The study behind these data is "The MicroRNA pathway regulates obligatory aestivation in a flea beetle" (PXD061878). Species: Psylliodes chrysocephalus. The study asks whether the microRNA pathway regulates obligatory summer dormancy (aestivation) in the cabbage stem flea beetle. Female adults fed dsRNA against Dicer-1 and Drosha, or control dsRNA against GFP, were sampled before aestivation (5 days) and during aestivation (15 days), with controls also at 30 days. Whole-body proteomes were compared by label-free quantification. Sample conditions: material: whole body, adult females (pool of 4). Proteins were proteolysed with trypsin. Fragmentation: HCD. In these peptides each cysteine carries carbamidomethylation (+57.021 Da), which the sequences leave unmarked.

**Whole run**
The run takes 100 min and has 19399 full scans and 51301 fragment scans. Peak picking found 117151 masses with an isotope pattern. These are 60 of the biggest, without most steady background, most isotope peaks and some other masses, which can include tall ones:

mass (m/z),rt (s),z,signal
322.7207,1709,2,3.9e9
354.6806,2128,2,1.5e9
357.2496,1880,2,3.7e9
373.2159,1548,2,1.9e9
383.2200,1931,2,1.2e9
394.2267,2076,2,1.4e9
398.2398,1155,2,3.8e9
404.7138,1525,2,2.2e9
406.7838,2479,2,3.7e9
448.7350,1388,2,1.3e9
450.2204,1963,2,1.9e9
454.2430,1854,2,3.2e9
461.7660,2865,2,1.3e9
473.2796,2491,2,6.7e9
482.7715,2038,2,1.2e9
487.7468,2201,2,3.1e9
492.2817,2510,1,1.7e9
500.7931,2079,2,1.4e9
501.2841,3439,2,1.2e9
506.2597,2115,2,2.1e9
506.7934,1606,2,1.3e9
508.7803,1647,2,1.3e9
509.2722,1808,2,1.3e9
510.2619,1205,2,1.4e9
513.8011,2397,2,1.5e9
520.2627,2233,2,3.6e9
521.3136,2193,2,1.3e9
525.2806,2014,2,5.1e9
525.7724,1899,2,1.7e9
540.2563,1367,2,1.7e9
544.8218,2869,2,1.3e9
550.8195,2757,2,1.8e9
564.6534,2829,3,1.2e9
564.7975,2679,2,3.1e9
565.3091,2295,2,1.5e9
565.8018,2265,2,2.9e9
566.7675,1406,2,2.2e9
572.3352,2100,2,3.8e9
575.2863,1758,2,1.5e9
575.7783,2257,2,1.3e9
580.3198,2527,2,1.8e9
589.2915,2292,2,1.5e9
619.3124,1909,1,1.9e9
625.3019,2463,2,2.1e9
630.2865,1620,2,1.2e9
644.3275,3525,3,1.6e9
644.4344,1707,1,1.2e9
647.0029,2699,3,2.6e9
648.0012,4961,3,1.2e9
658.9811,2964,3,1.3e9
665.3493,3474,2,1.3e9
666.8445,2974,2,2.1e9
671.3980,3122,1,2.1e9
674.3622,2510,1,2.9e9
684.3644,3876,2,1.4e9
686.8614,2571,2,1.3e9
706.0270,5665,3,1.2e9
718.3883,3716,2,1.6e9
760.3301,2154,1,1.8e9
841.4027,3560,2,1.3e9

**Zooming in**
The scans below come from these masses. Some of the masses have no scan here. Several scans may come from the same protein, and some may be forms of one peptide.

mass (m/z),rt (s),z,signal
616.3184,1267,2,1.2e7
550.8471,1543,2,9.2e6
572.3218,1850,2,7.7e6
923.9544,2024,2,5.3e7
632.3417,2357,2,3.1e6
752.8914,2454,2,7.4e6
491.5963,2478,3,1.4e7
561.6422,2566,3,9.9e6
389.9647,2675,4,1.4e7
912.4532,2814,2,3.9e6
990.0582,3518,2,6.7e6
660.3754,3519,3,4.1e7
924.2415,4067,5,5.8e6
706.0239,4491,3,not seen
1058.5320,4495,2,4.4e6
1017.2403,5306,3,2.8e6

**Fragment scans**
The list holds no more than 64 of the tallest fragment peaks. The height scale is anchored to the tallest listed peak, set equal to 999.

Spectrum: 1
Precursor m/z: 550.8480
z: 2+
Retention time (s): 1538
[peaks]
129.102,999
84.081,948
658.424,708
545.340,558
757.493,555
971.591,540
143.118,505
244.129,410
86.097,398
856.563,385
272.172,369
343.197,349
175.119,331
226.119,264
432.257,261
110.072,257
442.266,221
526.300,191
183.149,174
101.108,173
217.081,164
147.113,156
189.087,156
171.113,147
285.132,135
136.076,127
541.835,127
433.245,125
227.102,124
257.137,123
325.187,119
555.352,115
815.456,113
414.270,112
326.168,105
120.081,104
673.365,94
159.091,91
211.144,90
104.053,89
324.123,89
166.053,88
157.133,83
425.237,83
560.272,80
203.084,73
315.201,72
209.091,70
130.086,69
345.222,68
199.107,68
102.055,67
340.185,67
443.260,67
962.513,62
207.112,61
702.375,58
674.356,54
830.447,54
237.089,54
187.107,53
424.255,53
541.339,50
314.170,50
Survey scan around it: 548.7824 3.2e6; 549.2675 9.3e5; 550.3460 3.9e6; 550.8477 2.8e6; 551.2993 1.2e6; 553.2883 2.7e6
Labelled peaks: no ion series assigned
Top candidate: unknown

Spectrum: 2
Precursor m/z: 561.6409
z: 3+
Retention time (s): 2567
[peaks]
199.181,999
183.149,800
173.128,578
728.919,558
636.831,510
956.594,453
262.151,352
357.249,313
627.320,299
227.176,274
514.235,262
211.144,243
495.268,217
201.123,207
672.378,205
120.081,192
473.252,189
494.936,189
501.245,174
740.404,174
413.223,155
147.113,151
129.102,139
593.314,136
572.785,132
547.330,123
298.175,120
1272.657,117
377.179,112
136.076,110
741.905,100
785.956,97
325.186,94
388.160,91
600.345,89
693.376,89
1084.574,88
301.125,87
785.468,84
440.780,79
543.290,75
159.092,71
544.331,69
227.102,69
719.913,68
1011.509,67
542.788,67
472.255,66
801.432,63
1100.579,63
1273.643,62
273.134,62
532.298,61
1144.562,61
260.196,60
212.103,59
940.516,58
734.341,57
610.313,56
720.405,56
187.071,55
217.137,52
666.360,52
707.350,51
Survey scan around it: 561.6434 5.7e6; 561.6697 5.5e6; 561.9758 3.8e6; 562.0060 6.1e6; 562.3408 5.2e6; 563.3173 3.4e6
Labelled peaks:
* 173.128 = a2
* 201.123 = b2
* 262.151 = y2
* 298.175 = b3
* 377.179 = y3
* 494.936 = y14^3
* 495.268 = y14^3 isotope
* 514.235 = y4
* 542.788 = y10^2
* 543.290 = y10^2 isotope
* 593.314 = y11^2
* 627.320 = y5
* 636.831 = y12^2
* 693.376 = y13^2
* 740.404 = y6
* 741.905 = y14^2
* 940.516 = y8
* 1084.574 = y10
* 1272.657 = y12
Top candidate: SLPISTGSSLILHDSR - near certain, 99%

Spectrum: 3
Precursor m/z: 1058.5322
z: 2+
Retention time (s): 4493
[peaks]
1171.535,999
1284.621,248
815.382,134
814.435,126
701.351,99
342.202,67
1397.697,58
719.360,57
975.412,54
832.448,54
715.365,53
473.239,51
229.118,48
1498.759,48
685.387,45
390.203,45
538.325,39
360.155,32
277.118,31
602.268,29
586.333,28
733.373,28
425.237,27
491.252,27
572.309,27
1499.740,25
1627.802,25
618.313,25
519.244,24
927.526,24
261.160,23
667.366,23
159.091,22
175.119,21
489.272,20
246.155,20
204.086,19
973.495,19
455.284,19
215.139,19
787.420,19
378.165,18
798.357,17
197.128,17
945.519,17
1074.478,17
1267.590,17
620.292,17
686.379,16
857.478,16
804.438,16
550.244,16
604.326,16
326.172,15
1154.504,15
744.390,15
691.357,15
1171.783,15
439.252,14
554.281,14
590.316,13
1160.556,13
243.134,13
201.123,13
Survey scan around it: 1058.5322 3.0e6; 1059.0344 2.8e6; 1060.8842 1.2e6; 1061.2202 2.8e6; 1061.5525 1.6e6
Labelled peaks:
* 175.119 = y1
* 197.128 = internal-PV
* 201.123 = a2
* 215.139 = internal-TI
* 229.118 = b2
* 243.134 = internal-EL
* 246.155 = y2
* 261.160 = internal-LF
* 277.118 = internal-FE
* 342.202 = b3
* 360.155 = internal-FET-H2O
* 378.165 = internal-FET
* 390.203 = y4
* 489.272 = b4
* 491.252 = internal-LFET
* 519.244 = internal-ELFE
* 550.244 = y5
* 590.316 = a5
* 618.313 = b5
* 701.351 = b6-H2O
* 719.360 = b6
* 798.357 = y8-NH3
* 814.435 = b7-H2O
* 815.382 = y8
* 832.448 = b7
* 927.526 = b8-H2O
* 945.519 = b8
* 975.412 = y9
* 1074.478 = y10
* 1154.504 = y11-NH3
* 1171.535 = y11
* 1267.590 = y12-NH3
* 1284.621 = y12
* 1397.697 = y13
* 1498.759 = y14
* 1627.802 = y15
Top candidate: VELFETIIPVCPPACGSAR - near certain, 99%

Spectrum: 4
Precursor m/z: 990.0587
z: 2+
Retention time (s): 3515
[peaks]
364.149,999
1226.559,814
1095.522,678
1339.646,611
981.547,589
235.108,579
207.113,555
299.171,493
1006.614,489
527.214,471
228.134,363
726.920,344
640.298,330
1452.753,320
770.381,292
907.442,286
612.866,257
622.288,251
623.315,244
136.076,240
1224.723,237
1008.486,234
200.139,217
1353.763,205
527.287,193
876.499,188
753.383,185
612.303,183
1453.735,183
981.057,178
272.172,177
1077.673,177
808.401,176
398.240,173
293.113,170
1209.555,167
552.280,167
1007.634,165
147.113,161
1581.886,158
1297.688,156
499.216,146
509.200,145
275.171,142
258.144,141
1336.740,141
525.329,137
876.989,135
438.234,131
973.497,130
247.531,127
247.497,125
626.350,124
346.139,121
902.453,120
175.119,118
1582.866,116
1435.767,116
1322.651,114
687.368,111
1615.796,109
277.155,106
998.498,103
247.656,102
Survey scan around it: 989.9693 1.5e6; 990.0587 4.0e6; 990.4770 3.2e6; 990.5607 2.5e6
Labelled peaks:
* 175.119 = y1
* 200.139 = a2
* 228.134 = b2
* 272.172 = y2
* 299.171 = b3
* 398.240 = b4
* 525.329 = y4
* 527.287 = b5
* 612.866 = y11^2
* 626.350 = b6
* 726.920 = y13^2
* 876.499 = y16^2
* 902.453 = b8
* 973.497 = b9
* 981.057 = precursor-H2O^2
* 981.547 = precursor-NH3^2
* 1006.614 = y9
* 1224.723 = y11
* 1336.740 = y12-NH3
* 1353.763 = y12
* 1581.886 = y14
Top candidate: NIAVEVEFAPVVSVPRPR - near certain, 99%

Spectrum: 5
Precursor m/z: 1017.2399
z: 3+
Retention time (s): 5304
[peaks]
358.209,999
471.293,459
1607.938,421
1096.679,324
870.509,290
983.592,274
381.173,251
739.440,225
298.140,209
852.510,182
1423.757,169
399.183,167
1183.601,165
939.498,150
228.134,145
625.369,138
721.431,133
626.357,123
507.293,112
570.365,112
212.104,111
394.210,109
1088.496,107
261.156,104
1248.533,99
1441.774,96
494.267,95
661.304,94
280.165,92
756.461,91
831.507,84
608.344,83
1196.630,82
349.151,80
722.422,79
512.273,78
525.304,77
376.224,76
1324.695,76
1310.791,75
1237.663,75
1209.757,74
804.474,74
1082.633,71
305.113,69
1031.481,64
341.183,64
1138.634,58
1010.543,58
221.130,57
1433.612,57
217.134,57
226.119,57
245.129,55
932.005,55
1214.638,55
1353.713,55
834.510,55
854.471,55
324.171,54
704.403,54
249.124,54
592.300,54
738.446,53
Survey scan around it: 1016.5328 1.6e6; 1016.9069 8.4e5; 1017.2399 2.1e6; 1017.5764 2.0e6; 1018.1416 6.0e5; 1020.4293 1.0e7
Labelled peaks:
* 212.104 = internal-NP
* 228.134 = b2
* 261.156 = y2
* 298.140 = internal-PAE
* 341.183 = y3-NH3
* 358.209 = y3
* 394.210 = b4-H2O
* 471.293 = y4
* 507.293 = b5-H2O
* 512.273 = internal-PAETI
* 525.304 = b5
* 570.365 = y5
* 608.344 = b6-H2O
* 626.357 = b6
* 721.431 = b7-H2O
* 738.446 = y7-H2O
* 739.440 = b7
* 756.461 = y7
* 804.474 = y15^2
* 834.510 = b8-H2O
* 852.510 = b8
* 870.509 = y8
* 983.592 = y9
* 1096.679 = y10
* 1209.757 = y11
* 1237.663 = b12-H2O
* 1310.791 = y12
* 1324.695 = b13-H2O
* 1423.757 = b14-H2O
* 1441.774 = b14
* 1607.938 = y15
Top candidate: LNPSITILGCSVSVPAETILLNSVVLPNK at M+1 - near certain, 99%

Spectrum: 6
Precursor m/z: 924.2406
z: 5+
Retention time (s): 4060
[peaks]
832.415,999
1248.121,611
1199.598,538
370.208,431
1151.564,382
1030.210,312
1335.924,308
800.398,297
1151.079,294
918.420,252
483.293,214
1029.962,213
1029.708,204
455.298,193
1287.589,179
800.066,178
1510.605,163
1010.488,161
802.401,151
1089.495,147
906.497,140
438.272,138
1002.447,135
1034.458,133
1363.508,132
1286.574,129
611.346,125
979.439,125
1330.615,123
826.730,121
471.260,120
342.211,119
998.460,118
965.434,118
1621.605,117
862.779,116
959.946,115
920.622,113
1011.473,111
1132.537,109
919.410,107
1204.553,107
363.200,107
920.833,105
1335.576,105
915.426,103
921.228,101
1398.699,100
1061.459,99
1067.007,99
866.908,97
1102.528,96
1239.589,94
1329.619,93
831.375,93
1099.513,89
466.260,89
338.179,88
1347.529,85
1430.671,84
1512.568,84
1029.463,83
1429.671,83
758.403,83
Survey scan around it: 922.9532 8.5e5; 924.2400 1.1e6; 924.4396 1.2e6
Labelled peaks:
* 338.179 = y2
* 342.211 = a4
* 363.200 = internal-PPPA
* 370.208 = b4
* 455.298 = a5
* 466.260 = b5-NH3
* 483.293 = b5
* 611.346 = b6
* 758.403 = b7
* 800.066 = y20^3
* 800.398 = y20^3 isotope
* 802.401 = y13^2
* 831.375 = y6
* 832.415 = y21^3
* 866.908 = y14^2
* 918.420 = y7
* 959.946 = y15^2
* 979.439 = b17^2
* 1010.488 = y16^2
* 1067.007 = y17^2
* 1102.528 = y18^2
* 1132.537 = y9
* 1151.079 = y19^2
* 1199.598 = y20^2
* 1204.553 = y30^3
* 1239.589 = y21-NH3^2
* 1248.121 = y21^2
* 1286.574 = y32^3
* 1329.619 = y22^2
* 1429.671 = y24^2
Top candidate: LGQALQFDMDLECHVEAYPPPAITWEKDDITLSNNQHYR at M+2 - near certain, 99%

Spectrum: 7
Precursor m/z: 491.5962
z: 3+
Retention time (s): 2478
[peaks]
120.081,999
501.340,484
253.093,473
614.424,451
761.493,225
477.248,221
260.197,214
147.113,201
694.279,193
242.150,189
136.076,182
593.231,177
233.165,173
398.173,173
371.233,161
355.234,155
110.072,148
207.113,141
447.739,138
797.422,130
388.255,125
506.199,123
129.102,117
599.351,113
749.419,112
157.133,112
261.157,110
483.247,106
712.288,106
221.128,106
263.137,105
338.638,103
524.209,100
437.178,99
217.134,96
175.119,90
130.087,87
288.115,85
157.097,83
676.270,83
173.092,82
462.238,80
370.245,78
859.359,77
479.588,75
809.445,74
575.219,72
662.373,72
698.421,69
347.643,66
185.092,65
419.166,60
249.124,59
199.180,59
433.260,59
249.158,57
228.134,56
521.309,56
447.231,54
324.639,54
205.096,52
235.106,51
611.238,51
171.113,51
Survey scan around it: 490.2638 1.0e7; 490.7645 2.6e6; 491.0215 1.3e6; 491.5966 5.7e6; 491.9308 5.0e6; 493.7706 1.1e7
Labelled peaks:
* 110.072 = immonium H
* 120.081 = immonium F
* 129.102 = y1-H2O
* 130.087 = y1-NH3
* 147.113 = y1
* 157.097 = internal-PS-CO
* 185.092 = internal-PS
* 221.128 = internal-TF-CO
* 242.150 = internal-LQ
* 249.124 = internal-TF
* 253.093 = b2
* 260.197 = y2
* 347.643 = b7-H2O^2
* 355.234 = internal-LLQ
* 370.245 = y3-H2O
* 371.233 = y3-NH3
* 388.255 = y3
* 419.166 = b4-H2O
* 437.178 = b4
* 501.340 = y4
* 506.199 = b5-H2O
* 524.209 = b5
* 593.231 = b6-H2O
* 611.238 = b6
* 614.424 = y5
* 694.279 = b7-H2O
* 712.288 = b7
* 761.493 = y6
* 859.359 = b8
Top candidate: HDPSSSTFLLQIK - near certain, 99%

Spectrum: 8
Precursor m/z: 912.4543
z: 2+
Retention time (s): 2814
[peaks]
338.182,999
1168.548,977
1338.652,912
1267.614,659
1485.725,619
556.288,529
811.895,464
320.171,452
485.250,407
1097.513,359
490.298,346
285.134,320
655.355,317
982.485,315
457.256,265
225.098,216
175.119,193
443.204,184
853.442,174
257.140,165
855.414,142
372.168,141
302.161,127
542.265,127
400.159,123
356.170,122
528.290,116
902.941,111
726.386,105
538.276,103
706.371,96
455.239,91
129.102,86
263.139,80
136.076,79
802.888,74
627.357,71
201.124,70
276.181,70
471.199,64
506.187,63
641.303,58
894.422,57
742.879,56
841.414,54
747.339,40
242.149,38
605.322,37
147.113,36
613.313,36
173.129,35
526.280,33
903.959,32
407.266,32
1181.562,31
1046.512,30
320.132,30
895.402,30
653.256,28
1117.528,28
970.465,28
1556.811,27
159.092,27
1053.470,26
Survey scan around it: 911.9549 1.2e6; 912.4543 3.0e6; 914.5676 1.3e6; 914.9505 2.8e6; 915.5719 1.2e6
Labelled peaks:
* 173.129 = a2
* 175.119 = y1
* 201.124 = b2
* 225.098 = internal-SH
* 242.149 = internal-AVA
* 257.140 = internal-HF-CO
* 285.134 = internal-HF
* 320.171 = b3-H2O
* 338.182 = b3
* 356.170 = internal-HFA
* 372.168 = internal-SHF
* 443.204 = internal-SHFA
* 455.239 = internal-HFAV
* 457.256 = a4
* 485.250 = b4
* 490.298 = y4
* 528.290 = a5
* 538.276 = b5-H2O
* 556.288 = b5
* 605.322 = y5
* 627.357 = a6
* 655.355 = b6
* 706.371 = y6
* 726.386 = b7
* 802.888 = y14-H2O^2
* 811.895 = y14^2
* 841.414 = b8
* 853.442 = y7
* 855.414 = y15^2
* 902.941 = precursor-H2O^2
* 970.465 = b9
* 982.485 = y8
* 1097.513 = y9
* 1117.528 = b10
* 1168.548 = y10
* 1267.614 = y11
* 1338.652 = y12
* 1485.725 = y13
Top candidate: ISHFAVADEFTDTTLR at M+1 - near certain, 99%

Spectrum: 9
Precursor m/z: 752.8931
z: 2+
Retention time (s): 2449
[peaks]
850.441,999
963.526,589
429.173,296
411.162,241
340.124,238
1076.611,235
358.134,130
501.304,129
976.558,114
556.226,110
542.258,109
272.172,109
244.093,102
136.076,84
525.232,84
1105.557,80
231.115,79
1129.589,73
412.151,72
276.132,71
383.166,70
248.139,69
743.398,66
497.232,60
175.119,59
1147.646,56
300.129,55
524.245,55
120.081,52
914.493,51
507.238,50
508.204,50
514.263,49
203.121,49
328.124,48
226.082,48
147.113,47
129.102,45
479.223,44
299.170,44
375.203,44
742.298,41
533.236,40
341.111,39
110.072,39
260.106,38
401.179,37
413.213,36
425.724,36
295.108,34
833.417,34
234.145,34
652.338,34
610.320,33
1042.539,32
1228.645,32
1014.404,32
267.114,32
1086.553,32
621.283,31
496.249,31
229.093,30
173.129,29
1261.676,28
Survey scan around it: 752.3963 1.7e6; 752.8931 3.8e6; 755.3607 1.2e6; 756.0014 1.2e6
Labelled peaks:
* 136.076 = immonium Y
* 175.119 = y1
* 226.082 = b2-H2O
* 229.093 = internal-NN
* 244.093 = b2
* 299.170 = internal-NAI
* 300.129 = internal-NNA
* 340.124 = b3-H2O
* 341.111 = b3-NH3
* 358.134 = b3
* 401.179 = a4
* 411.162 = b4-H2O
* 412.151 = b4-NH3
* 413.213 = internal-NNAI
* 425.724 = y8^2
* 429.173 = b4
* 514.263 = a5
* 524.245 = b5-H2O
* 525.232 = b5-NH3
* 542.258 = b5
* 652.338 = y6
* 833.417 = y8-NH3
* 850.441 = y8
* 963.526 = y9
* 1076.611 = y10
* 1147.646 = y11
* 1261.676 = y12
Top candidate: ENNAILPTGGSIYR - near certain, 99%

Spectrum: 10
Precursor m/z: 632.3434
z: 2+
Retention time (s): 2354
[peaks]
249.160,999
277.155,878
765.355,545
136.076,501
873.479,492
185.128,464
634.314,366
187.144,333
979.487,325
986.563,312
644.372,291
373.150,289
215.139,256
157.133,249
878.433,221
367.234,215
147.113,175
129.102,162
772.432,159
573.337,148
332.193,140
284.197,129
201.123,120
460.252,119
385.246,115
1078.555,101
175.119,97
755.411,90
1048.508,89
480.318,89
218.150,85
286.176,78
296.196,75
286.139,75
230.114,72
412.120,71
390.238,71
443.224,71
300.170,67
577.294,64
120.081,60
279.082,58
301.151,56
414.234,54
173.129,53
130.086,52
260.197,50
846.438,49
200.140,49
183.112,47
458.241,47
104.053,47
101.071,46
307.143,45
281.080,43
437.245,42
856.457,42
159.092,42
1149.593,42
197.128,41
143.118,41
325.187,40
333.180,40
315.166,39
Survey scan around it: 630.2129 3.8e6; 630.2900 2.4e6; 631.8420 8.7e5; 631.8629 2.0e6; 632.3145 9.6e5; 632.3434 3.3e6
Labelled peaks:
* 104.053 = immonium M
* 157.133 = a2
* 175.119 = y1
* 185.128 = b2
* 284.197 = b3
* 367.234 = b4-H2O
* 385.246 = b4
* 480.318 = b5-H2O
* 577.294 = y5
* 634.314 = y6
* 765.355 = y7
* 878.433 = y8
* 979.487 = y9
* 1078.555 = y10
Top candidate: ALVTIMGTEATR at M+1 - near certain, 99%

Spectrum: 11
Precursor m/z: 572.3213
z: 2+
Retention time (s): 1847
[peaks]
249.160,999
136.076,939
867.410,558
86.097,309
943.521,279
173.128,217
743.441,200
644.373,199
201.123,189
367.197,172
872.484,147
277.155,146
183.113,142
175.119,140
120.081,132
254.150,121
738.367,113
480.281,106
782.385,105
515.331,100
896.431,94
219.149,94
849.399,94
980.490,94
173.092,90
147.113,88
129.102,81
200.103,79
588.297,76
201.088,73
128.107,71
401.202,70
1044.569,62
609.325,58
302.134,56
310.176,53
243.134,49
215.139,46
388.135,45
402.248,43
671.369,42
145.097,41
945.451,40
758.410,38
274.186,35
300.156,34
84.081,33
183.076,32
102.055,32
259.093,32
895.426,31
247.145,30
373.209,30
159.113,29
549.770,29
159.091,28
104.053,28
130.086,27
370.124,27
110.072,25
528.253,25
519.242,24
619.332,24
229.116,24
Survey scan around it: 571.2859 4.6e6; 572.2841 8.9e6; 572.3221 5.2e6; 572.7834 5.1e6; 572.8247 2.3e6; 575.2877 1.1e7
Labelled peaks:
* 86.097 = immonium L/I
* 102.055 = immonium E
* 173.128 = a2
* 175.119 = y1
* 183.113 = b2-H2O
* 201.123 = b2
* 254.150 = b3-H2O
* 274.186 = y2
* 300.156 = internal-AEV
* 302.134 = internal-TAE
* 373.209 = a4
* 401.202 = b4
* 402.248 = y3
* 515.331 = y4
* 644.373 = y5
* 743.441 = y6
* 872.484 = y7
* 943.521 = y8
* 1044.569 = y9
Top candidate: VTAEVELQVR - near certain, 99%
Another precursor seems to contribute: YIEEELGYK, 2+, precursor 572.28. Ions: y1 147.113, b2 277.155, y2 310.176, y3 367.197, y4 480.281, y5 609.325, y6 738.367, y7 867.410, y8 980.490

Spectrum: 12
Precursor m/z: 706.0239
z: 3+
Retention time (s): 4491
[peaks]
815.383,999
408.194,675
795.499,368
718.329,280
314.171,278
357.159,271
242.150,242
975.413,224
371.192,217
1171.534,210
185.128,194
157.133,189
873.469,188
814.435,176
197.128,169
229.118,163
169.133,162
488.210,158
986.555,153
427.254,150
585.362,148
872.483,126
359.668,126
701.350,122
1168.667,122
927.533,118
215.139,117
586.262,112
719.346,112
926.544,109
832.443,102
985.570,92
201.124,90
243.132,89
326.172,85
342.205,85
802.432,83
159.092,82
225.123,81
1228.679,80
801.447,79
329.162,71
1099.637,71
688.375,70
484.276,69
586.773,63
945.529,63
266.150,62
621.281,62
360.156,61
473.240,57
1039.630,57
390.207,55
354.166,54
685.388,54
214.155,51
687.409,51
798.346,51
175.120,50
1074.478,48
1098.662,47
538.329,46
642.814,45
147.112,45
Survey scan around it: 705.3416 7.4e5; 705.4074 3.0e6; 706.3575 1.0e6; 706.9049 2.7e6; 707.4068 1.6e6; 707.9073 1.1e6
Same neutral mass as scan 3, in a different charge state and at about the same time. Shared peaks include that scan's b7, b8, y1, y4, y8, y9, y10 and y11.
Labelled peaks:
* 169.133 = internal-PV-CO
* 175.120 = y1
* 197.128 = internal-PV
* 201.124 = a2
* 215.139 = internal-TI
* 225.123 = internal-EL-H2O
* 229.118 = b2
* 243.132 = internal-EL
* 266.150 = internal-PPA
* 342.205 = b3
* 357.159 = internal-PVC
* 359.668 = y7^2
* 390.207 = y4
* 408.194 = y8^2
* 488.210 = y9^2
* 621.281 = y6
* 642.814 = y12^2
* 701.350 = b6-H2O
* 718.329 = y7
* 814.435 = b7-H2O
* 815.383 = y8
* 832.443 = b7
* 945.529 = b8
* 975.413 = y9
* 1074.478 = y10
* 1171.534 = y11
Top candidate: VELFETIIPVCPPACGSAR - near certain, 99%

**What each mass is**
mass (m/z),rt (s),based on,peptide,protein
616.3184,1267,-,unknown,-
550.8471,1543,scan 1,unknown,-
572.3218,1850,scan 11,VTAEVELQVR,Ig-like domain-containing protein (A0A9P0GG05)
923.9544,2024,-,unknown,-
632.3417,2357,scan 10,ALVTIMGTEATR at M+1,Nucleotidyl transferase domain-containing protein (A0A9P0CJM1)
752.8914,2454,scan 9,ENNAILPTGGSIYR,Ig-like domain-containing protein (A0A9P0GG05)
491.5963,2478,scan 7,HDPSSSTFLLQIK,Ig-like domain-containing protein (A0A9P0GG05)
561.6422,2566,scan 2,SLPISTGSSLILHDSR,Ig-like domain-containing protein (A0A9P0GG05)
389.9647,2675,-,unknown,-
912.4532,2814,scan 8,ISHFAVADEFTDTTLR at M+1,Ig-like domain-containing protein (A0A9P0GG05)
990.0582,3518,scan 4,NIAVEVEFAPVVSVPRPR,Ig-like domain-containing protein (A0A9P0GG05)
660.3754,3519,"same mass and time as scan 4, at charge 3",NIAVEVEFAPVVSVPRPR,Ig-like domain-containing protein (A0A9P0GG05)
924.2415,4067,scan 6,LGQALQFDMDLECHVEAYPPPAITWEKDDITLSNNQHYR at M+2,Ig-like domain-containing protein (A0A9P0GG05)
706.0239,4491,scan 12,VELFETIIPVCPPACGSAR,Ig-like domain-containing protein (A0A9P0GG05)
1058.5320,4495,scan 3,VELFETIIPVCPPACGSAR,Ig-like domain-containing protein (A0A9P0GG05)
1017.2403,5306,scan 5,LNPSITILGCSVSVPAETILLNSVVLPNK at M+1,Nucleotidyl transferase domain-containing protein (A0A9P0CJM1)

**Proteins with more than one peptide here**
- Scans 2, 3, 4, 6, 7, 8, 9, 11 and 12: 8 peptides of Ig-like domain-containing protein (PSYICH_LOCUS9488, A0A9P0GG05). These scans cover residues 68-83, 88-100, 122-131, 171-184, 216-288 and 315-333 of its 363 residues.
- Scans 5 and 10: 2 peptides of Nucleotidyl transferase domain-containing protein (PSYICH_LOCUS555, A0A9P0CJM1). These scans cover residues 138-149 and 386-414 of its 426 residues.